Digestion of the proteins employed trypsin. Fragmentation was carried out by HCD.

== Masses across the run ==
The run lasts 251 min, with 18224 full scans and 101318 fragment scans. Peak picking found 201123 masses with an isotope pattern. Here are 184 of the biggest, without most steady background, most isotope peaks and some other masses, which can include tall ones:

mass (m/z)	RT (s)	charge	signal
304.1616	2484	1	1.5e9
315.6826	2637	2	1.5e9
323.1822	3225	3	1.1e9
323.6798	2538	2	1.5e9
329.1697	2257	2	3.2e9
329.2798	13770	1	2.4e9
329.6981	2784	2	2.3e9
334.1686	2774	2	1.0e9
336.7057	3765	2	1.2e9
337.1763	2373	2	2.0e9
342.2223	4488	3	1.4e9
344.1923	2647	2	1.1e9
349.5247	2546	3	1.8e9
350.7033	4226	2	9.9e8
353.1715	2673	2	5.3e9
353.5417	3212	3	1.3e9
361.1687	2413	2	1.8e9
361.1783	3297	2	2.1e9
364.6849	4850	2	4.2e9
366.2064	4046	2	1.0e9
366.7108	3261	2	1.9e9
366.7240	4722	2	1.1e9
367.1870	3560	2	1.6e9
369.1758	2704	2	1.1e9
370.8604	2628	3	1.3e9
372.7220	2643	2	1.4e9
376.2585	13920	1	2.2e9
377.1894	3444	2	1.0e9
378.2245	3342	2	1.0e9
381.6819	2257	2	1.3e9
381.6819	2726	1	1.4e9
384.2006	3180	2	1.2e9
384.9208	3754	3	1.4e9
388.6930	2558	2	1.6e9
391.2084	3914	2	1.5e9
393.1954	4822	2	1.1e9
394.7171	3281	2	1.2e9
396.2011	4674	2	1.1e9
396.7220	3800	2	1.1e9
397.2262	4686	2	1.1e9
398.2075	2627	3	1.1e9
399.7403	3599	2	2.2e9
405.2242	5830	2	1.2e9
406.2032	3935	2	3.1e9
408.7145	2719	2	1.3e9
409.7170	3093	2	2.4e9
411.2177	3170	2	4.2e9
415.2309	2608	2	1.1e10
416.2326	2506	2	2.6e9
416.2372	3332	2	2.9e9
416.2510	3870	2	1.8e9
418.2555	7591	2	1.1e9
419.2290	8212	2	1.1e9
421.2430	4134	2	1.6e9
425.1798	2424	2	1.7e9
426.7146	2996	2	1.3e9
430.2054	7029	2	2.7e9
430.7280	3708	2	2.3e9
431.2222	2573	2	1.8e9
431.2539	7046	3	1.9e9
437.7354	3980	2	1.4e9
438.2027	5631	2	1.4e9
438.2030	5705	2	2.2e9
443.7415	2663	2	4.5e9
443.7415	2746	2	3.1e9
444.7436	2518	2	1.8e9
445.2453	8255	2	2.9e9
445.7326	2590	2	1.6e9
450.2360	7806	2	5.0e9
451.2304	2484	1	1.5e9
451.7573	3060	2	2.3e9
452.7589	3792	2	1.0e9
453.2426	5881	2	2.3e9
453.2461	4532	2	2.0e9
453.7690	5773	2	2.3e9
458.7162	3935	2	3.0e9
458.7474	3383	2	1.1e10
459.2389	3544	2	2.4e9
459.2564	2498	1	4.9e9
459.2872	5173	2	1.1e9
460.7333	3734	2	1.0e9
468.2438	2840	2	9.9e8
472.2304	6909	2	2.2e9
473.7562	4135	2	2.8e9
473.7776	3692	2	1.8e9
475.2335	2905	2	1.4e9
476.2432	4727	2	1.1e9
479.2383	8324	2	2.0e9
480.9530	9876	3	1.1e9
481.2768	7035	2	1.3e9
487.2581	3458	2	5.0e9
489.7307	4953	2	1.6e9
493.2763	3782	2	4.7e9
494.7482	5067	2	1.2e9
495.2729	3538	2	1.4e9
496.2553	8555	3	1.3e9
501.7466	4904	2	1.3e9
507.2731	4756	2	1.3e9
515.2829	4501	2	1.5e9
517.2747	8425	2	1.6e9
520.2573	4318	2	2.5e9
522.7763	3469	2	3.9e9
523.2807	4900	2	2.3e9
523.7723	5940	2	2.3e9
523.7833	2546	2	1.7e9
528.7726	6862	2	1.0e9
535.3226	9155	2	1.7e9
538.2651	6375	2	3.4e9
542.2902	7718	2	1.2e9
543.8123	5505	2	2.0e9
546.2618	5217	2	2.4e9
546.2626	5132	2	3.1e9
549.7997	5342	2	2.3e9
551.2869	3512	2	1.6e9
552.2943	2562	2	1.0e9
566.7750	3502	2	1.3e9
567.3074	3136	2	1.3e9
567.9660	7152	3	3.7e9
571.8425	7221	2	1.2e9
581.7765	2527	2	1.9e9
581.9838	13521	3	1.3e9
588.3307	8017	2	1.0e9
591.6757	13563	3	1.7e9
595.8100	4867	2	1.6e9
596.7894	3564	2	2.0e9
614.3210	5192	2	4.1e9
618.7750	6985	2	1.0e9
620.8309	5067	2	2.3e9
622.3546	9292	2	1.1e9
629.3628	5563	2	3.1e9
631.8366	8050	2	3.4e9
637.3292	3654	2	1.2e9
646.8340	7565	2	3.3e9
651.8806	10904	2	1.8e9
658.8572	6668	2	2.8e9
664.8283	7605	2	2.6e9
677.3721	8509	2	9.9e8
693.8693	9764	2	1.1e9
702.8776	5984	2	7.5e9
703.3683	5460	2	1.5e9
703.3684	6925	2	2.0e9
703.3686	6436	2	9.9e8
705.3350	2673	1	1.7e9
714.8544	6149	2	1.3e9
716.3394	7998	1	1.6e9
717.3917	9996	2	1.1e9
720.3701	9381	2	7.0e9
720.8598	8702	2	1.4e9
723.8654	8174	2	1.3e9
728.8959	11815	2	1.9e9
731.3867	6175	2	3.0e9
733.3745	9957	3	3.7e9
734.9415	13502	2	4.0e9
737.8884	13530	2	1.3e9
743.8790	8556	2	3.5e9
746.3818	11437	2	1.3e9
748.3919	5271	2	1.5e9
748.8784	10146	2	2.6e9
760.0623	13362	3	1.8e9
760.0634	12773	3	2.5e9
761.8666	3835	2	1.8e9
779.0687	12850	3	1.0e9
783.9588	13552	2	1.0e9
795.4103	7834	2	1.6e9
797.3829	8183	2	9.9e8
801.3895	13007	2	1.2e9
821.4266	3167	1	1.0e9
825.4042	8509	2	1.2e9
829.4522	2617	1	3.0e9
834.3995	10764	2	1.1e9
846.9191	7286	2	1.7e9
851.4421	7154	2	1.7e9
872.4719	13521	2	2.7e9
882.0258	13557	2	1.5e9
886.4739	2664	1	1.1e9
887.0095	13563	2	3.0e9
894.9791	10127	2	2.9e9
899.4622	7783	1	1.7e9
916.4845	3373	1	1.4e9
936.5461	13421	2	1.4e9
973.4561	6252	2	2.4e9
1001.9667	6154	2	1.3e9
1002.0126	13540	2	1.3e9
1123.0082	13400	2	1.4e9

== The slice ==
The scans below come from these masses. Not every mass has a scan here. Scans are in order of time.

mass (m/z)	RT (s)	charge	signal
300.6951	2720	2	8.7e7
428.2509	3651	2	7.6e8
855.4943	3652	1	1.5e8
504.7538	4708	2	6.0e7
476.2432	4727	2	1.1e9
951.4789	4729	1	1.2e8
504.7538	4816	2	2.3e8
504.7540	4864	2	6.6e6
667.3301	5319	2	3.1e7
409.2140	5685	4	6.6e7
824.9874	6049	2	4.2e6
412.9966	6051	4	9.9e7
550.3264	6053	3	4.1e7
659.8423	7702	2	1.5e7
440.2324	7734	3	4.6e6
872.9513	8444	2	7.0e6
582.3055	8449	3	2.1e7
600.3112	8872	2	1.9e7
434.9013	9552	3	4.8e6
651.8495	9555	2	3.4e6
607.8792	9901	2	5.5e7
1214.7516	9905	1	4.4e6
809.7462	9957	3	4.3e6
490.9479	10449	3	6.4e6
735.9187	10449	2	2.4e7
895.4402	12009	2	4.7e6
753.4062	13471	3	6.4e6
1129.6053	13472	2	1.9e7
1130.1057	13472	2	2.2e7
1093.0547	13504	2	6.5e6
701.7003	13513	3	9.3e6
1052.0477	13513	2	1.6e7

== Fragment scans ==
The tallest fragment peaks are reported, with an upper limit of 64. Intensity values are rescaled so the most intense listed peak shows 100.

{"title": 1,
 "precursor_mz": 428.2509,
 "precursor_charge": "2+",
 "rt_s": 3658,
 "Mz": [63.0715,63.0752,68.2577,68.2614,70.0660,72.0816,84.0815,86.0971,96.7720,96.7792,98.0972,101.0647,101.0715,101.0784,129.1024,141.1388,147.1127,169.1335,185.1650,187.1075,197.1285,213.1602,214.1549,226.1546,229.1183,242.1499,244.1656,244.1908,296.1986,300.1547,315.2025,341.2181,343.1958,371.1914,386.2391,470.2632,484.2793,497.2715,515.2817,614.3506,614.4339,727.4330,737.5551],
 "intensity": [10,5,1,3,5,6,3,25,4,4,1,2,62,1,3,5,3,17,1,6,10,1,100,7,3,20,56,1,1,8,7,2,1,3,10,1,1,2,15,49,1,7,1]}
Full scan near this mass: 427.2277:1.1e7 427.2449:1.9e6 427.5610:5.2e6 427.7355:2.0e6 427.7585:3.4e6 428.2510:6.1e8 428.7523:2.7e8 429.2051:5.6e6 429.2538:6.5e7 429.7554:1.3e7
Top candidate: (cam)-ALVEAAPK (confidence 85%) or something unlisted (confidence 15%)
Peak labels: 70.0660: imm P, 72.0816: imm V, 84.0815: imm K-NH3, 86.0971: imm L/I, 101.0715: a1, 129.1024: y1-H2O, 147.1127: y1, 185.1650: LV-CO internal, 213.1602: LV internal, 214.1549: a2, 226.1546: y2-H2O, 229.1183: VE internal, 242.1499: b2, 244.1656: y2, 300.1547: VEA internal, 315.2025: y3, 341.2181: b3, 371.1914: VEAA internal, 386.2391: y4, 470.2632: b4, 497.2715: y5-H2O, 515.2817: y5, 614.3506: y6, 727.4330: y7

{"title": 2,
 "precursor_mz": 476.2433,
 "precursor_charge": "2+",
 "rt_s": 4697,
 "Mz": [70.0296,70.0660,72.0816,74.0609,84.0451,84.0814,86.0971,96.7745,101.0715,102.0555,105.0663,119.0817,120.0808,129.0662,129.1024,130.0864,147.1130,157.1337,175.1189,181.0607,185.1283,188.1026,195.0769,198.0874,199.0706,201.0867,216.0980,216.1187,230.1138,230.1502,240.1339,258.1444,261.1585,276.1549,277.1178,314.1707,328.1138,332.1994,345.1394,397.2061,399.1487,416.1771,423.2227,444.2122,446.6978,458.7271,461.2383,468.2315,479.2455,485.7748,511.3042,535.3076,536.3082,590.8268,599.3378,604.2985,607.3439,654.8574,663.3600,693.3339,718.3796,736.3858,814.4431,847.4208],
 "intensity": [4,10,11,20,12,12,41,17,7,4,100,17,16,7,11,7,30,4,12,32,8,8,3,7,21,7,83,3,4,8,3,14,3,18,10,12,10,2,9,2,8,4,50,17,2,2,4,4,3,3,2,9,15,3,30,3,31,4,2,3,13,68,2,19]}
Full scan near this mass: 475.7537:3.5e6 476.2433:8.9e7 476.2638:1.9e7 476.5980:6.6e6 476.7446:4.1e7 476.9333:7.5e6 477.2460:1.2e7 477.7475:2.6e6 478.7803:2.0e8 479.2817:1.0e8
Top candidate: SQEAIFEK (confidence 99%)
Peak labels: 84.0451: imm E-H2O, 84.0814: imm K-NH3, 86.0971: imm L/I, 101.0715: imm Q, 102.0555: imm E, 120.0808: imm F, 129.1024: y1-H2O, 130.0864: y1-NH3, 147.1130: y1, 157.1337: AI-CO internal, 185.1283: AI internal, 188.1026: a2, 198.0874: b2-H2O, 199.0706: b2-NH3, 201.0867: EA internal, 216.0980: b2, 258.1444: y2-H2O, 261.1585: IF internal, 276.1549: y2, 277.1178: FE internal, 314.1707: EAI internal, 328.1138: b3-NH3, 345.1394: b3, 399.1487: b4-NH3, 416.1771: b4, 423.2227: y3, 461.2383: EAIF internal, 536.3082: y4, 607.3439: y5, 718.3796: y6-H2O, 736.3858: y6, 847.4208: y7-NH3

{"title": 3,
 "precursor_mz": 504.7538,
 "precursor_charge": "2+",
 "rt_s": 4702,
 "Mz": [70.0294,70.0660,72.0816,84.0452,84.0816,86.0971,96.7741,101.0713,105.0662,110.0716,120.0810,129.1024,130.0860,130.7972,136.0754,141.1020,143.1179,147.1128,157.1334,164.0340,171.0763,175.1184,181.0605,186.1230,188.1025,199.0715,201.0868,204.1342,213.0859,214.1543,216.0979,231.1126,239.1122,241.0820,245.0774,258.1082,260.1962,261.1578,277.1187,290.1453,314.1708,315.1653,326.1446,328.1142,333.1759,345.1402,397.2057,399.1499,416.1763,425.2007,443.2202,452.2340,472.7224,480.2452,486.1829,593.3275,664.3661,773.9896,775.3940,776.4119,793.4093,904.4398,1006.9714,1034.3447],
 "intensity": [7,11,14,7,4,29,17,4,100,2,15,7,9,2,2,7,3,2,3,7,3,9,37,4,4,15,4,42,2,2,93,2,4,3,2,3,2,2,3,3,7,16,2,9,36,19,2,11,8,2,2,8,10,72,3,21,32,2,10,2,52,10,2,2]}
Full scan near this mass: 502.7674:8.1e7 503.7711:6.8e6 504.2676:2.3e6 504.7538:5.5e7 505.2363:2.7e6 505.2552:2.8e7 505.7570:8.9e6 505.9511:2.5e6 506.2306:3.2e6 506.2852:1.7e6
Relative to scan 2, this peptide measures about 57.02 Da heavier. The peaks in common include that scan's b2, b3, b4 and y1. Moved by the same mass: scan 2's y2 to 333.1759, y3 to 480.2452, y4 to 593.3275, y5 to 664.3661, y6 to 793.4093.
Top candidate: SQEAIFE(cam)K (confidence 75%) or something unlisted (confidence 25%)
Peak labels: 84.0452: imm E-H2O, 84.0816: imm K-NH3, 86.0971: imm L/I, 101.0713: imm Q, 120.0810: imm F, 129.1024: y1-H2O, 130.0860: y1-NH3, 147.1128: y1, 188.1025: a2, 199.0715: b2-NH3, 201.0868: EA internal, 216.0979: b2, 258.1082: QE internal, 261.1578: IF internal, 314.1708: EAI internal, 315.1653: y2-H2O, 328.1142: b3-NH3, 333.1759: y2, 345.1402: b3, 397.2057: y6^2+, 399.1499: b4-NH3, 416.1763: b4, 452.2340: y7-H2O^2+, 480.2452: y3, 593.3275: y4, 664.3661: y5, 775.3940: y6-H2O, 793.4093: y6, 904.4398: y7-NH3

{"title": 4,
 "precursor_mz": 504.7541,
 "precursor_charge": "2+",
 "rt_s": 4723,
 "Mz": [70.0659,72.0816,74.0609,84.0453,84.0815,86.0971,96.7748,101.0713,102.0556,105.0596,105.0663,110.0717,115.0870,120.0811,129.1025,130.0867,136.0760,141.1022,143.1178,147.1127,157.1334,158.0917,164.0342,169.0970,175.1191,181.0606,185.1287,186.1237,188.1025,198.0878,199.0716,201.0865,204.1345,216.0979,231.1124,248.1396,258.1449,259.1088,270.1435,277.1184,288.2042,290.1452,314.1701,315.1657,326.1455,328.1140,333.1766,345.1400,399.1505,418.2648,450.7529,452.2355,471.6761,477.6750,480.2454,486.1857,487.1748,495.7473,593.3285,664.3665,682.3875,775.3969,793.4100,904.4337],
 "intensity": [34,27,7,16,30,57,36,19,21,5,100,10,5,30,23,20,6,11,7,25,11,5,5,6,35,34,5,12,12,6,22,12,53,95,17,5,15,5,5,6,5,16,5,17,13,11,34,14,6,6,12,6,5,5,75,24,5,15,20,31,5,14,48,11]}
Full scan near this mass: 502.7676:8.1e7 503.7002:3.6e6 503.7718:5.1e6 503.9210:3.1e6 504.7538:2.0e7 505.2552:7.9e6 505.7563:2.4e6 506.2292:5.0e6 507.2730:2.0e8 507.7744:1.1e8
Against scan 2, the neutral mass is about 57.02 Da heavier. Shared peaks include that scan's b2, b3 and y1. Shifted by that mass: that scan's y2 to 333.1766, y3 to 480.2454, y4 to 593.3285, y5 to 664.3665, y6 to 793.4100.
Top candidate: SQEAIFE(cam)K (confidence 75%) or something unlisted (confidence 25%)
Peak labels: 84.0453: imm E-H2O, 84.0815: imm K-NH3, 86.0971: imm L/I, 101.0713: imm Q, 102.0556: imm E, 120.0811: imm F, 129.1025: y1-H2O, 130.0867: y1-NH3, 147.1127: y1, 157.1334: AI-CO internal, 185.1287: AI internal, 188.1025: a2, 198.0878: b2-H2O, 199.0716: b2-NH3, 201.0865: EA internal, 216.0979: b2, 314.1701: EAI internal, 315.1657: y2-H2O, 328.1140: b3-NH3, 333.1766: y2, 345.1400: b3, 399.1505: b4-NH3, 452.2355: y7-H2O^2+, 480.2454: y3, 495.7473: p-H2O^2+, 593.3285: y4, 664.3665: y5, 775.3969: y6-H2O, 793.4100: y6, 904.4337: y7-NH3

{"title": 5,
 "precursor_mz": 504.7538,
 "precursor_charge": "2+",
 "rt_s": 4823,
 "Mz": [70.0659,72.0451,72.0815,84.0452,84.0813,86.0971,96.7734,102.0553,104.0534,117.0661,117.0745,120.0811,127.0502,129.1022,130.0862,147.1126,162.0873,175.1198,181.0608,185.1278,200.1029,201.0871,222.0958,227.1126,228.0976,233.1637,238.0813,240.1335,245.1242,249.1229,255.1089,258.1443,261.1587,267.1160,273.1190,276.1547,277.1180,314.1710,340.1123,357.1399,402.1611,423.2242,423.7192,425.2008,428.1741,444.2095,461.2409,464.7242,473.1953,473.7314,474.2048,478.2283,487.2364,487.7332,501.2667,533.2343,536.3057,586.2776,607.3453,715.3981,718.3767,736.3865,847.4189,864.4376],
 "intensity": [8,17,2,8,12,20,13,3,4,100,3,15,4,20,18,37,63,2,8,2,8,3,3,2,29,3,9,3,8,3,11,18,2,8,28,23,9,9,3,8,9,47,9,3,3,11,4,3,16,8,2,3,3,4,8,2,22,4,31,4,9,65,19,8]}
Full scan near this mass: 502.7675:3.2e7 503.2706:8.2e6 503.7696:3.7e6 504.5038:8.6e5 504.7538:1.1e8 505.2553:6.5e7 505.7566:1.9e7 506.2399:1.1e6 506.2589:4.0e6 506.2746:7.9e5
Against scan 2, this peptide measures about 57.02 Da heavier. Shared peaks include scan 2's y1, y2, y3, y4, y5 and y6. Shifted by that mass: that scan's b2 to 273.1190, b3 to 402.1611, b4 to 473.1953.
Top candidate: (cam)-SQEAIFEK (confidence 75%) or something unlisted (confidence 25%)
Peak labels: 84.0452: imm E-H2O, 84.0813: imm K-NH3, 86.0971: imm L/I, 102.0553: imm E, 117.0661: a1, 120.0811: imm F, 129.1022: y1-H2O, 130.0862: y1-NH3, 147.1126: y1, 185.1278: AI internal, 201.0871: EA internal, 233.1637: IF-CO internal, 245.1242: a2, 249.1229: FE-CO internal, 255.1089: b2-H2O, 258.1443: y2-H2O, 261.1587: IF internal, 273.1190: b2, 276.1547: y2, 277.1180: FE internal, 314.1710: EAI internal, 402.1611: b3, 423.2242: y3, 423.7192: y7-H2O^2+, 461.2409: EAIF internal, 473.1953: b4, 536.3057: y4, 586.2776: b5, 607.3453: y5, 718.3767: y6-H2O, 736.3865: y6, 847.4189: y7-NH3, 864.4376: y7

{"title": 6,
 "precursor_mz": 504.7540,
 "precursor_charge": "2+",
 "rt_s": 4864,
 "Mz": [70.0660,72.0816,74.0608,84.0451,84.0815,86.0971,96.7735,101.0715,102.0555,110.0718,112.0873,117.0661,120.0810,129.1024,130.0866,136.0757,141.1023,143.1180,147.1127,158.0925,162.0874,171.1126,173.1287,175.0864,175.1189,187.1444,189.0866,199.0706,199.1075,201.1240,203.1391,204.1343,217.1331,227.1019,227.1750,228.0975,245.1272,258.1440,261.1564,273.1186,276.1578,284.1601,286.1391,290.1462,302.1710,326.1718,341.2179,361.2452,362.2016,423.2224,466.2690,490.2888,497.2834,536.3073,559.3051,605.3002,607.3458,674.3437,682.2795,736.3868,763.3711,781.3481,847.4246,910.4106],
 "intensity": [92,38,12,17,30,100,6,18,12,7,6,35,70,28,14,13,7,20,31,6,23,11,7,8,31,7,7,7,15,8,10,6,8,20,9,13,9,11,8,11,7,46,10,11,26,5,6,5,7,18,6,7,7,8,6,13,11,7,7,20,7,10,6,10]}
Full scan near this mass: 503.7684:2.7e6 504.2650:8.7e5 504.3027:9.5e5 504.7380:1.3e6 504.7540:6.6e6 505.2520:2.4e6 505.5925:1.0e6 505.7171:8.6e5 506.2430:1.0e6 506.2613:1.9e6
Against scan 2, the neutral mass is about 57.02 Da heavier. Recurring here: that scan's y1, y2, y3, y4, y5 and y6. Shifted by that mass: scan 2's b2 to 273.1186.
Top candidate: (cam)-SQEAIFEK (confidence 75%) or something unlisted (confidence 25%)
Peak labels: 84.0451: imm E-H2O, 84.0815: imm K-NH3, 86.0971: imm L/I, 101.0715: imm Q, 102.0555: imm E, 117.0661: a1, 120.0810: imm F, 129.1024: y1-H2O, 130.0866: y1-NH3, 147.1127: y1, 245.1272: a2, 258.1440: y2-H2O, 273.1186: b2, 276.1578: y2, 423.2224: y3, 536.3073: y4, 607.3458: y5, 736.3868: y6, 847.4246: y7-NH3

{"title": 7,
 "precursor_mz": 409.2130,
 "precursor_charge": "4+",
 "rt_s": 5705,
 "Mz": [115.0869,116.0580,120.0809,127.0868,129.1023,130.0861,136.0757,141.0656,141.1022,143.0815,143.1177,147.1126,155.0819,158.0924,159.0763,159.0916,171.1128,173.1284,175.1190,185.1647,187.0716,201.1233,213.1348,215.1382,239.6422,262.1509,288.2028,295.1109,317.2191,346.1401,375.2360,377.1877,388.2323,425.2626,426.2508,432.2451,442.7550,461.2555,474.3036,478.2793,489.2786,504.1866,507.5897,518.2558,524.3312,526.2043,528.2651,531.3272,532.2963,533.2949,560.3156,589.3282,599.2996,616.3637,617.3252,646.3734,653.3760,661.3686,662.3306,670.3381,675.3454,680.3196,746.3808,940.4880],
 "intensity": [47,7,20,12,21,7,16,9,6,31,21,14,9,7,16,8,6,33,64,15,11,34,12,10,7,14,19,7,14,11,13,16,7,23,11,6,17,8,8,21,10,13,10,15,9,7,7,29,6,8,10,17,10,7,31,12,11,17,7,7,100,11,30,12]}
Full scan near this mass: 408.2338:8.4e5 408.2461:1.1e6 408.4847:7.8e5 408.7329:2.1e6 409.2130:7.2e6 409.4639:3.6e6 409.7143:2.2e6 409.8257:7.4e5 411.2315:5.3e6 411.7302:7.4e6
Top candidate: IGEGSHLSAEEVHLR (confidence 99%)
Peak labels: 143.1177: a2, 158.0924: y1-NH3, 171.1128: b2, 175.1190: y1, 213.1348: y3^2+, 288.2028: y2, 425.2626: y3, 507.5897: y14^3+, 524.3312: y4, 653.3760: y5, 940.4880: y8

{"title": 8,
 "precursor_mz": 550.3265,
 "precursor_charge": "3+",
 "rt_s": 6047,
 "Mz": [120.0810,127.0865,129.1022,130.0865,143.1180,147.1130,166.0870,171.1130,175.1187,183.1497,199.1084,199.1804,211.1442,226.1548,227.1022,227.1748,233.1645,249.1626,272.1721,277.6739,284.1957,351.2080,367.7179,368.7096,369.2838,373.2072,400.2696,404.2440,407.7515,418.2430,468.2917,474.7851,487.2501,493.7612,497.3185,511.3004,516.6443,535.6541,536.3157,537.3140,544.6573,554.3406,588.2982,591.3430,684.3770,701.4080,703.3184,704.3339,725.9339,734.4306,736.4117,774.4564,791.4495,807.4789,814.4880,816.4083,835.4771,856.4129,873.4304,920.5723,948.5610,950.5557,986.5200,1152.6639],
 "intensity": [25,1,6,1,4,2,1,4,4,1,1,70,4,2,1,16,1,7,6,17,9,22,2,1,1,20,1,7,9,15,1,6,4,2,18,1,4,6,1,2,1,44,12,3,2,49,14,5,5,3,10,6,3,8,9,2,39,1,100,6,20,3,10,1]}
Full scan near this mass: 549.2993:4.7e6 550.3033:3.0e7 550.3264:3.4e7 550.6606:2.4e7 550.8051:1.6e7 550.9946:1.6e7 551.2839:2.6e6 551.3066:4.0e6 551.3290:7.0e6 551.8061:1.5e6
Top candidate: TPLRPGGGVIFGPKPR (confidence 99%)
Peak labels: 120.0810: imm F, 171.1130: a2, 175.1187: y1, 183.1497: PL-CO internal, 199.1084: b2, 211.1442: PL internal, 226.1548: PK internal, 249.1626: y4^2+, 272.1721: y2, 277.6739: y5^2+, 284.1957: a3, 351.2080: y6^2+, 368.7096: b8^2+, 400.2696: y3, 407.7515: y7^2+, 418.2430: b9^2+, 468.2917: b4, 474.7851: b10^2+, 497.3185: y4, 516.6443: y15^3+, 537.3140: y5-NH3, 544.6573: p-NH3^3+, 554.3406: y5, 591.3430: y12^2+, 684.3770: y6-NH3, 701.4080: y6, 725.9339: y14^2+, 736.4117: b8, 774.4564: y15^2+, 807.4789: a9, 814.4880: y7, 835.4771: b9, 920.5723: a10, 948.5610: b10, 1152.6639: b12

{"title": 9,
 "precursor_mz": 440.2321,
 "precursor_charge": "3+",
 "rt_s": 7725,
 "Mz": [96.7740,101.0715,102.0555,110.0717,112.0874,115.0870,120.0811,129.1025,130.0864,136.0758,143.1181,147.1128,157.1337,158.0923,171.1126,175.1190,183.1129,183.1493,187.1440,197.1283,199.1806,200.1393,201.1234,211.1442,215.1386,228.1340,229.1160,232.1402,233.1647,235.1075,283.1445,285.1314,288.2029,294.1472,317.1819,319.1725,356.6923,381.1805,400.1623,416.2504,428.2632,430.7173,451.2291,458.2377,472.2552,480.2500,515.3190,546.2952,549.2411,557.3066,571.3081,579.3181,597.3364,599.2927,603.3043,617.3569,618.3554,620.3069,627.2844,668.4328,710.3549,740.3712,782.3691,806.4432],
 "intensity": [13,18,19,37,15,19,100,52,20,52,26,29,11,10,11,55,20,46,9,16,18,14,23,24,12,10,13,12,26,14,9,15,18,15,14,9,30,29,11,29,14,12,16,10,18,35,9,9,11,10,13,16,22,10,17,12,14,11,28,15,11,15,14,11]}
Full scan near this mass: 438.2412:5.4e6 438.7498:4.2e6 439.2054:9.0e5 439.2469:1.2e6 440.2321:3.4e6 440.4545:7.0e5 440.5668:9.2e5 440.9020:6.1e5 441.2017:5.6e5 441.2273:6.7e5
Top candidate: LDFHNIVVSM(ox)K (confidence 99%)
Peak labels: 110.0717: imm H, 120.0811: imm F, 129.1025: y1-H2O, 130.0864: y1-NH3, 147.1128: y1, 201.1234: a2, 229.1160: b2, 294.1472: y2, 317.1819: y3-CH4SO, 381.1805: y3, 400.1623: DFH internal, 416.2504: y4-CH4SO, 472.2552: y8^2+, 480.2500: y4, 515.3190: y5-CH4SO, 571.3081: y10-CH4SO^2+, 579.3181: y5, 599.2927: a5, 603.3043: y10^2+, 627.2844: b5, 740.3712: b6, 806.4432: y7

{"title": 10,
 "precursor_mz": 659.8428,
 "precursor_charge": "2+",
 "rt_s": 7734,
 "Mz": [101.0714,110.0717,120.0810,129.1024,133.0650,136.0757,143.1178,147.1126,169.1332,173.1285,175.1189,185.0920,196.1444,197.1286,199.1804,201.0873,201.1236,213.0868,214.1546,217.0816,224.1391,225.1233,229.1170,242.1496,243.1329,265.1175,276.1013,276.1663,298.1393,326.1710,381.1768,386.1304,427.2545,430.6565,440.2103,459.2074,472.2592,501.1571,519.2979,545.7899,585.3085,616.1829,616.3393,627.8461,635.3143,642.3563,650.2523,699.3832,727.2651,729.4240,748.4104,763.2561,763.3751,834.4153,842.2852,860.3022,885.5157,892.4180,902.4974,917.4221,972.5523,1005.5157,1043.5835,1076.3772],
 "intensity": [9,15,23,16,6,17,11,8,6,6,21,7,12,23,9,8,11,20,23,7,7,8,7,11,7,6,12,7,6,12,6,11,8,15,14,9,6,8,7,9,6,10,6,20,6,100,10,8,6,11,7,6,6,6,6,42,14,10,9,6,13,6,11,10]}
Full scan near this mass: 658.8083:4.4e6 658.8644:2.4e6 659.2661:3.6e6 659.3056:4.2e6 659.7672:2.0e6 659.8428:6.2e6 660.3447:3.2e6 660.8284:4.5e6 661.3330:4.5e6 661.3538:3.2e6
The same neutral mass as scan 9, at another charge and at about the same time. Recurring here: scan 9's b2, y1, y3 and y8^2+.
Top candidate: LDFHNIVVSM(ox)K (confidence 90%)
Peak labels: 110.0717: imm H, 120.0810: imm F, 129.1024: y1-H2O, 147.1126: y1, 201.1236: a2, 229.1170: b2, 381.1768: y3, 472.2592: y8^2+, 545.7899: y9^2+, 627.8461: p-CH4SO^2+

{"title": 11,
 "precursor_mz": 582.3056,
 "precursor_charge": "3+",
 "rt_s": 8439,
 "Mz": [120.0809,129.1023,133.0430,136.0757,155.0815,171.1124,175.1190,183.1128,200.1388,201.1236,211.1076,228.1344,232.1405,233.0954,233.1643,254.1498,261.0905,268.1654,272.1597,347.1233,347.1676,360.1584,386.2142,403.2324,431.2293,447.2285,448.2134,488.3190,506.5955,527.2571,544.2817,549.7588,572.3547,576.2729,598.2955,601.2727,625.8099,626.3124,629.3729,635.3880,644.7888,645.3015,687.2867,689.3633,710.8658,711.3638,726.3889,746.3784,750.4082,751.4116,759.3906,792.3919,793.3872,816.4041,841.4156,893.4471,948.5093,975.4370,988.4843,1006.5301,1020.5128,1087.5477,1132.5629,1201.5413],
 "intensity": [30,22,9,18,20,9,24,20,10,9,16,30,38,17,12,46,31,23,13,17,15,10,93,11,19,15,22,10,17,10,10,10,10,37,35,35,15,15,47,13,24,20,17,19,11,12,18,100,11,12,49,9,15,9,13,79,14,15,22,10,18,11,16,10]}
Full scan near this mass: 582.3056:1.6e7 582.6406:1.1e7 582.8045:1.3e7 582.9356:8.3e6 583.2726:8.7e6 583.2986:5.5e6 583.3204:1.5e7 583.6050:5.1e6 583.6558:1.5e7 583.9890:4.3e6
Top candidate: INPGLYVFDKPDPNR (confidence 99%)
Peak labels: 120.0809: imm F, 136.0757: imm Y, 175.1190: y1, 200.1388: a2, 211.1076: b2-NH3, 228.1344: b2, 268.1654: PGL internal, 386.2142: y3, 431.2293: PGLY internal, 506.5955: y13^3+, 544.2817: y9^2+, 598.2955: y5, 625.8099: y10^2+, 626.3124: y10^2+ isotope, 710.8658: y12^2+, 711.3638: y12^2+ isotope, 726.3889: y6, 759.3906: y13^2+, 816.4041: y14^2+, 841.4156: y7, 988.4843: y8, 1087.5477: y9

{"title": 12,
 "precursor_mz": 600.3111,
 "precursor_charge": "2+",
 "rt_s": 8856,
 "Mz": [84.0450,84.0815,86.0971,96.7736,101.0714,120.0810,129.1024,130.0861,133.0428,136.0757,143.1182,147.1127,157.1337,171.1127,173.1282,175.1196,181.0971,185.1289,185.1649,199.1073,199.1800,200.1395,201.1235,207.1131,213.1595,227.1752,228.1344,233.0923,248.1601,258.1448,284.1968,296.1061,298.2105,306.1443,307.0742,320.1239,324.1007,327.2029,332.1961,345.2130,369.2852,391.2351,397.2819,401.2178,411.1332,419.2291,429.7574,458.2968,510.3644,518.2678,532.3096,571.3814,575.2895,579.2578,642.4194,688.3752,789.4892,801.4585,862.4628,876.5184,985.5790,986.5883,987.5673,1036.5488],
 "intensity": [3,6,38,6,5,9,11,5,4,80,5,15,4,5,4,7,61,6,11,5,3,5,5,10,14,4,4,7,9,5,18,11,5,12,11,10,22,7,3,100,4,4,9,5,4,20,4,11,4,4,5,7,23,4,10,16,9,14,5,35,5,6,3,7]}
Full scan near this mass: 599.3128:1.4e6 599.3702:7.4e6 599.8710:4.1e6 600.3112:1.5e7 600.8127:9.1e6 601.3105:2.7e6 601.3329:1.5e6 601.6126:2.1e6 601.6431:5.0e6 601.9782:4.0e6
Top candidate: YC(cam)SFALIPTK (confidence 99%)
Peak labels: 84.0815: imm K-NH3, 86.0971: imm L/I, 120.0810: imm F, 129.1024: y1-H2O, 130.0861: y1-NH3, 133.0428: imm C(cam), 136.0757: imm Y, 147.1127: y1, 157.1337: AL-CO internal, 171.1127: PT-CO internal, 181.0971: PT-H2O internal, 185.1289: AL internal, 199.1073: PT internal, 199.1800: LI-CO internal, 227.1752: LI internal, 248.1601: y2, 296.1061: a2, 298.2105: ALI internal, 306.1443: SFA internal, 324.1007: b2, 327.2029: y3-H2O, 332.1961: FAL internal, 345.2130: y3, 411.1332: b3, 419.2291: SFAL internal, 429.7574: y8-H2O^2+, 458.2968: y4, 571.3814: y5, 642.4194: y6, 789.4892: y7, 876.5184: y8, 1036.5488: y9

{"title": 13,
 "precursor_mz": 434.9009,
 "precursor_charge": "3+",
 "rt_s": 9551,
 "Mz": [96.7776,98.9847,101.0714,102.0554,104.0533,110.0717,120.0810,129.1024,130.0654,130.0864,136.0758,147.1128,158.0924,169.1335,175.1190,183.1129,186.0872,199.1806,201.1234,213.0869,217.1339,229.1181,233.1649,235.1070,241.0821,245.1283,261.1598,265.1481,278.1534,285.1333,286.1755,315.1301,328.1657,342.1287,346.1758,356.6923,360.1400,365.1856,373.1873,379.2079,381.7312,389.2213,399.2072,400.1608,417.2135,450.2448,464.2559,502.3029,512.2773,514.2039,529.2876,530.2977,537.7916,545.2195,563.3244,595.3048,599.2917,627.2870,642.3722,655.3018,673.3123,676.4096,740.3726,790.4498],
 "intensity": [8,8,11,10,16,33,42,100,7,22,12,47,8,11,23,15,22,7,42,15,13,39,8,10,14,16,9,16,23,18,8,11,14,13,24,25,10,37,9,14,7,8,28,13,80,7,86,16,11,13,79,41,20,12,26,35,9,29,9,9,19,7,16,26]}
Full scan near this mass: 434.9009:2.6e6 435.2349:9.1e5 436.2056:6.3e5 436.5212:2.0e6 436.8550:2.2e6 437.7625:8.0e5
Relative to scan 10, this peptide measures about 15.99 Da lighter. Shared peaks include scan 10's b2 and y1. Moved by the same mass, divided by the ion's charge: scan 10's y3 to 365.1856, y9^2+ to 537.7916.
Top candidate: LDFHNIVVSMK (confidence 99%)
Peak labels: 104.0533: imm M, 110.0717: imm H, 120.0810: imm F, 129.1024: y1-H2O, 130.0864: y1-NH3, 147.1128: y1, 201.1234: a2, 229.1181: b2, 278.1534: y2, 285.1333: FH internal, 286.1755: VVS internal, 365.1856: y3, 400.1608: DFH internal, 417.2135: VVSM internal, 464.2559: y4, 514.2039: DFHN internal, 537.7916: y9^2+, 563.3244: y5, 595.3048: y10^2+, 599.2917: a5, 627.2870: b5, 676.4096: y6, 740.3726: b6, 790.4498: y7

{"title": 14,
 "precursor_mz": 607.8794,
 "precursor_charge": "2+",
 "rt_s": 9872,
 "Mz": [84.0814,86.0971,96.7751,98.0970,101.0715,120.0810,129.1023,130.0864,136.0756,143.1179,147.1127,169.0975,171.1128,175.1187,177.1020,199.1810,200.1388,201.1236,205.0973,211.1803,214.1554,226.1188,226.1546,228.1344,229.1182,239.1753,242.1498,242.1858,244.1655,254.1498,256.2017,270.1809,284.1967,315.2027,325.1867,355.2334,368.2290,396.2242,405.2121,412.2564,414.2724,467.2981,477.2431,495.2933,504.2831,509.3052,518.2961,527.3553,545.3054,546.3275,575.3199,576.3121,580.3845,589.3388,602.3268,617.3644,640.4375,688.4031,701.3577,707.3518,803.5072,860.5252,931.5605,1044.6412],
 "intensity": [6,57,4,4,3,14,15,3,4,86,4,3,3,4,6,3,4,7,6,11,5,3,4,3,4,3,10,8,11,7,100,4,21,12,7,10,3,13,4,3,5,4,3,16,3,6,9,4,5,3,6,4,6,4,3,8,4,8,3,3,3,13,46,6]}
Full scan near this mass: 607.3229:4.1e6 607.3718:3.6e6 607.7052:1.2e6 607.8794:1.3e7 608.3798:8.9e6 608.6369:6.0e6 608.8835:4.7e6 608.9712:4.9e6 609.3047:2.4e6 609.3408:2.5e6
Top candidate: (cam)-LIAGYILVAPK (confidence 85%) or something unlisted (confidence 15%)
Peak labels: 84.0814: imm K-NH3, 86.0971: imm L/I, 129.1023: y1-H2O, 130.0864: y1-NH3, 136.0756: imm Y, 143.1179: a1, 147.1127: y1, 169.0975: AP internal, 171.1128: b1, 226.1546: y2-H2O, 242.1498: IAG internal, 244.1655: y2, 256.2017: a2, 284.1967: b2, 315.2027: y3, 355.2334: b3, 405.2121: IAGY internal, 412.2564: b4, 414.2724: y4, 527.3553: y5, 575.3199: b5, 640.4375: y6, 688.4031: b6, 803.5072: y7, 860.5252: y8, 931.5605: y9, 1044.6412: y10

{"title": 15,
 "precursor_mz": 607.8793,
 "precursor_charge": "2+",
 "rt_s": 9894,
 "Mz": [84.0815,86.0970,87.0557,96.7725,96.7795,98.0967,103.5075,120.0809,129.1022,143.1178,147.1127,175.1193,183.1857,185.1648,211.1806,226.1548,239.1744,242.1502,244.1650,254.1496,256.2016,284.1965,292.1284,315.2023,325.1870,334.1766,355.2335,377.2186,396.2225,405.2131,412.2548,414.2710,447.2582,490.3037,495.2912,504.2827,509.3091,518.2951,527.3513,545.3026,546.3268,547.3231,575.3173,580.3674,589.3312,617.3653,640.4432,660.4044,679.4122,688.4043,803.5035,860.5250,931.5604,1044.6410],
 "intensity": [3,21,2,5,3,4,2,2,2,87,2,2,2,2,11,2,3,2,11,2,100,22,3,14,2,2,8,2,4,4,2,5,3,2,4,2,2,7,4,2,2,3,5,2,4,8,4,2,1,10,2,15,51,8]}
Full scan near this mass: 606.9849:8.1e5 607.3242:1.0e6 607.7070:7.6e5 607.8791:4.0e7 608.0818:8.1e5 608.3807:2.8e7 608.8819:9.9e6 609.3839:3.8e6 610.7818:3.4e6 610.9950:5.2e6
Same precursor as scan 14 and at about the same time. The peaks in common include that scan's y3, y4, y5, y6, y7, y8, y9 and y10.
Top candidate: (cam)-LIAGYILVAPK (confidence 90%)
Peak labels: 84.0815: imm K-NH3, 86.0970: imm L/I, 129.1022: y1-H2O, 143.1178: a1, 147.1127: y1, 226.1548: y2-H2O, 242.1502: IAG internal, 244.1650: y2, 256.2016: a2, 284.1965: b2, 292.1284: AGY internal, 315.2023: y3, 334.1766: GYI internal, 355.2335: b3, 405.2131: IAGY internal, 412.2548: b4, 414.2710: y4, 447.2582: GYIL internal, 527.3513: y5, 547.3231: a5, 575.3173: b5, 640.4432: y6, 660.4044: a6, 688.4043: b6, 803.5035: y7, 860.5250: y8, 931.5604: y9, 1044.6410: y10

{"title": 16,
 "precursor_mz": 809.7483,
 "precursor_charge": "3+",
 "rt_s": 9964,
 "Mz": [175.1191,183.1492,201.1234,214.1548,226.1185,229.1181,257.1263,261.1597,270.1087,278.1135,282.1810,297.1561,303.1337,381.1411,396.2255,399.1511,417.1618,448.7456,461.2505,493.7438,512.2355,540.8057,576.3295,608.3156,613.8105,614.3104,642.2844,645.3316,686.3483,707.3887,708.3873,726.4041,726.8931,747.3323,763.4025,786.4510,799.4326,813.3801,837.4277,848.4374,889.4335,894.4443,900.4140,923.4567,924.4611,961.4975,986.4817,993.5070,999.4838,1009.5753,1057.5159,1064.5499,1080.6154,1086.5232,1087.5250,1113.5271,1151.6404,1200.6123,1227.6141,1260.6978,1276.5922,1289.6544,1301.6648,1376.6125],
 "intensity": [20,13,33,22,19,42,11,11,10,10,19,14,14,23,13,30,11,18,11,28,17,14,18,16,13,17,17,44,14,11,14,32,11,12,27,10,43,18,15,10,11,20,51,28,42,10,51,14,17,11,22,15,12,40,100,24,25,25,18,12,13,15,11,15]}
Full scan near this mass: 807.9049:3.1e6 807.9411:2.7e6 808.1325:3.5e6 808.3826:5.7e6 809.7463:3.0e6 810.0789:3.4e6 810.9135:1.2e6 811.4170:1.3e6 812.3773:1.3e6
Top candidate: LRGESE(me)LPIAAYNVSGEYAM(ox)VK (confidence 30%) or LRGE(me)SELPIAAYNVSGEYAM(ox)VK (confidence 30%) or LR(me)GESELPIAAYNVSGEYAM(ox)VK (confidence 25%)
Peak labels under the best match: 282.1810: PIA internal, 417.1618: GESE(me) internal, 448.7456: b8^2+, 540.8057: b10^2+, 576.3295: b11^2+, 686.3483: b6, 799.4326: b7, 813.3801: y7, 900.4140: y8, 986.4817: y18^2+, 999.4838: y9, 1009.5753: b9, 1080.6154: b10, 1113.5271: y10, 1151.6404: b11, 1276.5922: y11

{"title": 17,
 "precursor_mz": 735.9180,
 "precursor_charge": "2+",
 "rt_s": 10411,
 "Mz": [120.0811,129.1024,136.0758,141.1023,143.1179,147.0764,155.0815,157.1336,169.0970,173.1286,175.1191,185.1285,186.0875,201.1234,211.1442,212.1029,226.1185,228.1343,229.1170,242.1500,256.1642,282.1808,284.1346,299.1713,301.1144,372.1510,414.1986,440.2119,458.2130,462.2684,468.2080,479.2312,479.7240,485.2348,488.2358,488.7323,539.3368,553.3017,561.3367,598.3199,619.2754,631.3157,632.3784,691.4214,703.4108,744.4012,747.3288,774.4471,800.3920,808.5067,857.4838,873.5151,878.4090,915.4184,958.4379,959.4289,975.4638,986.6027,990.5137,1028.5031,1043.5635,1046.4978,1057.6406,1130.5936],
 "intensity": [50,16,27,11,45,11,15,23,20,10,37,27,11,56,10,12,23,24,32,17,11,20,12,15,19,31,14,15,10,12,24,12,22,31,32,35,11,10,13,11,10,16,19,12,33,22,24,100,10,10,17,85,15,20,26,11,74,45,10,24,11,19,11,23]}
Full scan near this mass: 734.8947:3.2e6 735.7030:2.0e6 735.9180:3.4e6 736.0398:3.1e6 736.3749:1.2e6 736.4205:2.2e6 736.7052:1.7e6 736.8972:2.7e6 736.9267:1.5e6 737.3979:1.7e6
Top candidate: IADNALVAAAVLSSR (confidence 99%)
Peak labels: 157.1336: a2, 175.1191: y1, 185.1285: b2, 242.1500: VAA internal, 299.1713: NAL internal, 301.1144: ADN internal, 372.1510: ADNA internal, 414.1986: b4, 462.2684: y4, 468.2080: b5-NH3, 485.2348: b5, 561.3367: y5, 598.3199: b6, 632.3784: y6, 703.4108: y7, 774.4471: y8, 873.5151: y9, 986.6027: y10, 1057.6406: y11

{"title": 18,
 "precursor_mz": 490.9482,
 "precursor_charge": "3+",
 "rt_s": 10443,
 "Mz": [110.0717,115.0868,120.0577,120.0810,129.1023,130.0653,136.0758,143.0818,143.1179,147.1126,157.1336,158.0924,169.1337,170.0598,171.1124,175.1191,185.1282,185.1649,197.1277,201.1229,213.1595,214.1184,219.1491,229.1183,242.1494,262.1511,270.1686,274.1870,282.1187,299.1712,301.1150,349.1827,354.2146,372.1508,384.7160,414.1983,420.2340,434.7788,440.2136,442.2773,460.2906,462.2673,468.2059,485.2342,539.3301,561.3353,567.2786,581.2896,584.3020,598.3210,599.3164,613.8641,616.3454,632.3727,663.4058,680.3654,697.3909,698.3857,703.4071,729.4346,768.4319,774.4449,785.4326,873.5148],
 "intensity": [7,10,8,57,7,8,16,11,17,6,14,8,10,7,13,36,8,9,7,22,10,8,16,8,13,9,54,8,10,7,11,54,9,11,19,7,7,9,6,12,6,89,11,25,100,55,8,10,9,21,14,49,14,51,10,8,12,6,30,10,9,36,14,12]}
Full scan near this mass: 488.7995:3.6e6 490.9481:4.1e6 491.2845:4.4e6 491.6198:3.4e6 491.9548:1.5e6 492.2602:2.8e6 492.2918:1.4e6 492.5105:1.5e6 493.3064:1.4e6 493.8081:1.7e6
Same neutral mass as scan 17, at another charge. Shared peaks include that scan's b6, y1, y4, y5, y6, y7, y8 and y9.
Top candidate: IADNALVAAAVLSSR (confidence 99%)
Peak labels: 115.0868: AA-CO internal, 143.0818: AA internal, 143.1179: VA-CO internal, 157.1336: a2, 158.0924: y1-NH3, 171.1124: VA internal, 175.1191: y1, 185.1282: b2, 185.1649: LV-CO internal, 201.1229: LS internal, 213.1595: LV internal, 214.1184: AAA internal, 242.1494: VAA internal, 262.1511: y2, 299.1712: NAL internal, 301.1150: ADN internal, 349.1827: y3, 372.1508: ADNA internal, 414.1983: b4, 462.2673: y4, 468.2059: b5-NH3, 485.2342: b5, 561.3353: y5, 581.2896: b6-NH3, 598.3210: b6, 632.3727: y6, 680.3654: b7-NH3, 697.3909: b7, 703.4071: y7, 768.4319: b8, 774.4449: y8, 873.5148: y9

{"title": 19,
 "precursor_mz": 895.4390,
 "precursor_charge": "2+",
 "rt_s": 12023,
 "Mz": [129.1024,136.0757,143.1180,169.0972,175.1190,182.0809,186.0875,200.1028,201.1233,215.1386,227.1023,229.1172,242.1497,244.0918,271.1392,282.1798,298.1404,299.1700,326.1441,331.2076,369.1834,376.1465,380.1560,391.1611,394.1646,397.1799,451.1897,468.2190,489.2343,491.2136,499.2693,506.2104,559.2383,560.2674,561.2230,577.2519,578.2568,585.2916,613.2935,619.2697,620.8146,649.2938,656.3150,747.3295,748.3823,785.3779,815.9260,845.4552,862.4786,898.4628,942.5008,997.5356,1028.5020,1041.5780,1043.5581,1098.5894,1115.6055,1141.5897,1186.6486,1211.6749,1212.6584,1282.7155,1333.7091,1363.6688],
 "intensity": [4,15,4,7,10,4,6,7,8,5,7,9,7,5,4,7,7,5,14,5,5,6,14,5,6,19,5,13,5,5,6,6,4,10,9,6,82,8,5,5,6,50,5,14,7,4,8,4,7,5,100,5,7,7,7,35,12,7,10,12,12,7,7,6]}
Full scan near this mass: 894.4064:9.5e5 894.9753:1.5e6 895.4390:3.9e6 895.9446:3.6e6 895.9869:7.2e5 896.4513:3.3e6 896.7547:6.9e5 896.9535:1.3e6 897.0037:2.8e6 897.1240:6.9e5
Top candidate: DLFDQQPALIAPGGNAY (confidence 99%)
Peak labels: 136.0757: imm Y, 182.0809: y1, 201.1233: a2, 229.1172: b2, 282.1798: PAL internal, 326.1441: PGGN internal, 391.1611: FDQ internal, 397.1799: PGGNA internal, 491.2136: b4, 578.2568: y6, 619.2697: b5, 649.2938: y7, 747.3295: b6, 1028.5020: b9, 1043.5581: y11, 1141.5897: b10

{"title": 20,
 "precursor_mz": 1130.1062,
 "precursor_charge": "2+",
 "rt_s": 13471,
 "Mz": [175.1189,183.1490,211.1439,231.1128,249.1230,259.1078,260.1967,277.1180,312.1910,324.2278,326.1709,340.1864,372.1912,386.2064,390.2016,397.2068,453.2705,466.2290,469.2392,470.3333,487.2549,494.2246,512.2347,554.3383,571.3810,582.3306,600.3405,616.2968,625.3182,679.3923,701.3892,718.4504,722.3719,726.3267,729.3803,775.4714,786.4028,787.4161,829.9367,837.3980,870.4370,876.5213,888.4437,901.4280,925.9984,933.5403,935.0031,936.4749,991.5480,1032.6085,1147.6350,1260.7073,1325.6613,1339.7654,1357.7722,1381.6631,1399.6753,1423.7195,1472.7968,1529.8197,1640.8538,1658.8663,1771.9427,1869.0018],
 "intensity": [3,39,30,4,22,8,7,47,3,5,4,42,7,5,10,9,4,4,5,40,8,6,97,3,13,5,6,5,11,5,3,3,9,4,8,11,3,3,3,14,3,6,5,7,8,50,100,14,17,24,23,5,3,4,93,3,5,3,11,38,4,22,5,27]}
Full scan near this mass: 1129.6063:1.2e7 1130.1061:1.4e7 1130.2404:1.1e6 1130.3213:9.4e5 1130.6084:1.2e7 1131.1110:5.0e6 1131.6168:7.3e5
Top candidate: EFLPVEGEPIDVGTGFTPLLK via the M+1 peak (confidence 99%)
Peak labels: 183.1490: LP-CO internal, 211.1439: LP internal, 249.1230: a2, 259.1078: b2-H2O, 260.1967: y2, 277.1180: b2, 312.1910: TPL internal, 324.2278: PLL internal, 326.1709: PVE internal, 340.1864: EPI internal, 372.1912: b3-H2O, 390.2016: b3, 397.2068: GEPI internal, 469.2392: b4-H2O, 470.3333: y4, 487.2549: b4, 512.2347: PVEGE internal, 571.3810: y5, 679.3923: y13^2+, 718.4504: y6, 775.4714: y7, 876.5213: y8, 901.4280: b8, 925.9984: y18-H2O^2+, 933.5403: y9, 935.0031: y18^2+, 991.5480: y19^2+, 1032.6085: y10, 1147.6350: y11, 1325.6613: b12, 1339.7654: y13-H2O, 1357.7722: y13, 1771.9427: y17, 1869.0018: y18

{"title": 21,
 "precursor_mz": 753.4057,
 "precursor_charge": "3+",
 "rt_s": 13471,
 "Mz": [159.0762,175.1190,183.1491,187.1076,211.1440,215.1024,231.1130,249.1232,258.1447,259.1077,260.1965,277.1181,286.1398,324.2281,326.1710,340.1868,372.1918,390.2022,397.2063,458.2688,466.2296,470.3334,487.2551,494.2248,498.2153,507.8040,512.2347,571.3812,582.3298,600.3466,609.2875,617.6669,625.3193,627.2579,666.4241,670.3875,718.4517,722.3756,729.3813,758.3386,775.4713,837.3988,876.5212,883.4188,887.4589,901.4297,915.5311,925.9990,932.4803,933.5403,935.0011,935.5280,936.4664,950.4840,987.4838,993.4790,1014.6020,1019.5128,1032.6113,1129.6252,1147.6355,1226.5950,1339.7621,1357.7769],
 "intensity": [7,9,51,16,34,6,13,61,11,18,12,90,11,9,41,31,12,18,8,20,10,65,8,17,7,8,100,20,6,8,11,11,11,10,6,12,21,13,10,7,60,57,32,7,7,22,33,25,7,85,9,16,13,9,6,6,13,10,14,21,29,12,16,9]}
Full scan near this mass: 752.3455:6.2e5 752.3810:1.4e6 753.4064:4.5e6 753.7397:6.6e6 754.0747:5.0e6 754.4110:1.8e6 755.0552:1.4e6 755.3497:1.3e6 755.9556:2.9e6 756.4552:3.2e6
Top candidate: EFLPVEGEPIDVGTGFTPLLK (confidence 99%)
Peak labels: 159.0762: GT internal, 183.1491: LP-CO internal, 187.1076: DV-CO internal, 211.1440: LP internal, 215.1024: DV internal, 249.1232: a2, 258.1447: VGT internal, 259.1077: b2-H2O, 260.1965: y2, 277.1181: b2, 286.1398: VEG internal, 324.2281: PLL internal, 326.1710: PVE internal, 340.1868: EPI internal, 372.1918: b3-H2O, 390.2022: b3, 397.2063: GEPI internal, 458.2688: y9-H2O^2+, 470.3334: y4, 487.2551: b4, 507.8040: y10-H2O^2+, 512.2347: PVEGE internal, 571.3812: y5, 609.2875: PVEGEP internal, 670.3875: y13-H2O^2+, 718.4517: y6, 775.4713: y7, 876.5212: y8, 883.4188: b8-H2O, 901.4297: b8, 915.5311: y9-H2O, 925.9990: y18-H2O^2+, 933.5403: y9, 935.0011: y18^2+, 1014.6020: y10-H2O, 1032.6113: y10, 1129.6252: y11-H2O, 1147.6355: y11, 1226.5950: b11, 1339.7621: y13-H2O, 1357.7769: y13

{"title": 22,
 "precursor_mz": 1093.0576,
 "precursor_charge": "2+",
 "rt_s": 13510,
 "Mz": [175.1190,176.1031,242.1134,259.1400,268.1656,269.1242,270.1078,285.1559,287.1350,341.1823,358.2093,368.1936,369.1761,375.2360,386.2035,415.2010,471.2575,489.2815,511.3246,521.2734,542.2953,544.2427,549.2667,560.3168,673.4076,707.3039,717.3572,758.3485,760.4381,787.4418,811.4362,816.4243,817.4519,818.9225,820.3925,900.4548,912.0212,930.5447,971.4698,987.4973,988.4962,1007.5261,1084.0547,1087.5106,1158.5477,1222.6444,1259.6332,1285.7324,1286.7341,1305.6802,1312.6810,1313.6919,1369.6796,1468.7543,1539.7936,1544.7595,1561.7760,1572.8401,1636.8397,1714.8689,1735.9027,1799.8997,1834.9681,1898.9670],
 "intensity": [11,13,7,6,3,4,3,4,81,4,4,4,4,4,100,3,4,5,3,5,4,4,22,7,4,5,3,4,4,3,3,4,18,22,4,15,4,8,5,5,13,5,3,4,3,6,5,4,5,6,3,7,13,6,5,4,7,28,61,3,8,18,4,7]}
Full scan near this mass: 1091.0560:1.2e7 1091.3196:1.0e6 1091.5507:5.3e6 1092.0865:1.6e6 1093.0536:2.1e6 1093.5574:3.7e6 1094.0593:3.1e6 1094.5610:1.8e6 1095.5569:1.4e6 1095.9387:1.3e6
Top candidate: (cam)-LSNVAVDAVFDSVSIATTYR (confidence 40%) or something unlisted (confidence 60%)
Peak labels: 175.1190: y1, 471.2575: b4, 542.2953: b5, 811.4362: y7, 1084.0547: p-H2O^2+, 1259.6332: y11, 1544.7595: y14, 1714.8689: y16

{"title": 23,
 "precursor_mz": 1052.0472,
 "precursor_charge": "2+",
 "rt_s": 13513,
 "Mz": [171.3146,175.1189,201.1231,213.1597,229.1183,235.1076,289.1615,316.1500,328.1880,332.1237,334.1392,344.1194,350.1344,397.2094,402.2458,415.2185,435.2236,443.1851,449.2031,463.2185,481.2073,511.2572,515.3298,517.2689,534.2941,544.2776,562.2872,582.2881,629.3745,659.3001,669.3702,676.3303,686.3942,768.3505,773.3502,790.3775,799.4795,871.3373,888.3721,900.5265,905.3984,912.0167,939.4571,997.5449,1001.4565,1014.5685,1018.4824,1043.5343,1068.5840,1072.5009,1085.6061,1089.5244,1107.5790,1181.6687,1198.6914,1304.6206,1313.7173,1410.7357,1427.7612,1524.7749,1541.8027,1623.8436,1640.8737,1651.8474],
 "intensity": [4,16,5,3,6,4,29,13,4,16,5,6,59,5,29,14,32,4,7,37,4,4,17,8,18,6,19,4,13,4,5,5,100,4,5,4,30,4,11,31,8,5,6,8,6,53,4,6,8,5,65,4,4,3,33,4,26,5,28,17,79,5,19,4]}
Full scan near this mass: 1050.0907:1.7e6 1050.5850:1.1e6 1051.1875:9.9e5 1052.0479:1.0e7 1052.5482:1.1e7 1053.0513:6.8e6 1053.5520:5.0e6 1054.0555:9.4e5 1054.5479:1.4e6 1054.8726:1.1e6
Top candidate: FSDLVNNDLANTIGNLLNR (confidence 99%)
Peak labels: 175.1189: y1, 201.1231: DL-CO internal, 213.1597: LV internal, 229.1183: DL internal, 235.1076: b2, 289.1615: y2, 316.1500: SDL internal, 328.1880: DLV internal, 332.1237: b3-H2O, 344.1194: NND internal, 350.1344: b3, 402.2458: y3, 415.2185: SDLV internal, 435.2236: a4, 443.1851: VNND internal, 463.2185: b4, 515.3298: y4, 534.2941: a5, 544.2776: b5-H2O, 562.2872: b5, 629.3745: y5, 659.3001: b6-NH3, 669.3702: y6-NH3, 676.3303: b6, 686.3942: y6, 773.3502: b7-NH3, 790.3775: b7, 799.4795: y7, 888.3721: b8-NH3, 900.5265: y8, 905.3984: b8, 997.5449: y9-NH3, 1001.4565: b9-NH3, 1014.5685: y9, 1018.4824: b9, 1043.5343: p-NH3^2+, 1068.5840: y10-NH3, 1072.5009: b10-NH3, 1085.6061: y10, 1089.5244: b10, 1181.6687: y11-NH3, 1198.6914: y11, 1304.6206: b12, 1313.7173: y12, 1410.7357: y13-NH3, 1427.7612: y13, 1524.7749: y14-NH3, 1541.8027: y14, 1623.8436: y15-NH3, 1640.8737: y15

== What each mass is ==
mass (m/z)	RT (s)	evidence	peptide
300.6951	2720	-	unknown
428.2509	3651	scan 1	(cam)-ALVEAAPK
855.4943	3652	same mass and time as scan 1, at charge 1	(cam)-ALVEAAPK
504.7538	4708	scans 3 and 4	SQEAIFE(cam)K (uncertain)
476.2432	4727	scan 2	SQEAIFEK
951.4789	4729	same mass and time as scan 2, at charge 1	SQEAIFEK
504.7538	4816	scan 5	(cam)-SQEAIFEK (uncertain)
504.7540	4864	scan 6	(cam)-SQEAIFEK (uncertain)
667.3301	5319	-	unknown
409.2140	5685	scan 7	IGEGSHLSAEEVHLR
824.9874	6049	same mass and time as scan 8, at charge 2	TPLRPGGGVIFGPKPR
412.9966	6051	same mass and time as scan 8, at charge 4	TPLRPGGGVIFGPKPR
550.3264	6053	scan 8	TPLRPGGGVIFGPKPR
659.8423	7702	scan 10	LDFHNIVVSM(ox)K
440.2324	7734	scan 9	LDFHNIVVSM(ox)K
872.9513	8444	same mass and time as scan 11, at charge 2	INPGLYVFDKPDPNR
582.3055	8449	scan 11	INPGLYVFDKPDPNR
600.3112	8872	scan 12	YC(cam)SFALIPTK
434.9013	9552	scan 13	LDFHNIVVSMK
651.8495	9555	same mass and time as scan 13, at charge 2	LDFHNIVVSMK
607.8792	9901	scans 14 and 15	(cam)-LIAGYILVAPK
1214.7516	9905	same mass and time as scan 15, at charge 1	(cam)-LIAGYILVAPK
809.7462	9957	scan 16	LRGESE(me)LPIAAYNVSGEYAM(ox)VK (site uncertain)
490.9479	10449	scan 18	IADNALVAAAVLSSR
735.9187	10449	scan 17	IADNALVAAAVLSSR
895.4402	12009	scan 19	DLFDQQPALIAPGGNAY
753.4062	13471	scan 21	EFLPVEGEPIDVGTGFTPLLK
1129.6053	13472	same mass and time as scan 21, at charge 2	EFLPVEGEPIDVGTGFTPLLK
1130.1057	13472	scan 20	EFLPVEGEPIDVGTGFTPLLK via the M+1 peak
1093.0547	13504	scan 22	(cam)-LSNVAVDAVFDSVSIATTYR (only a guess)
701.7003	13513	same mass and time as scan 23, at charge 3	FSDLVNNDLANTIGNLLNR
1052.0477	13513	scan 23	FSDLVNNDLANTIGNLLNR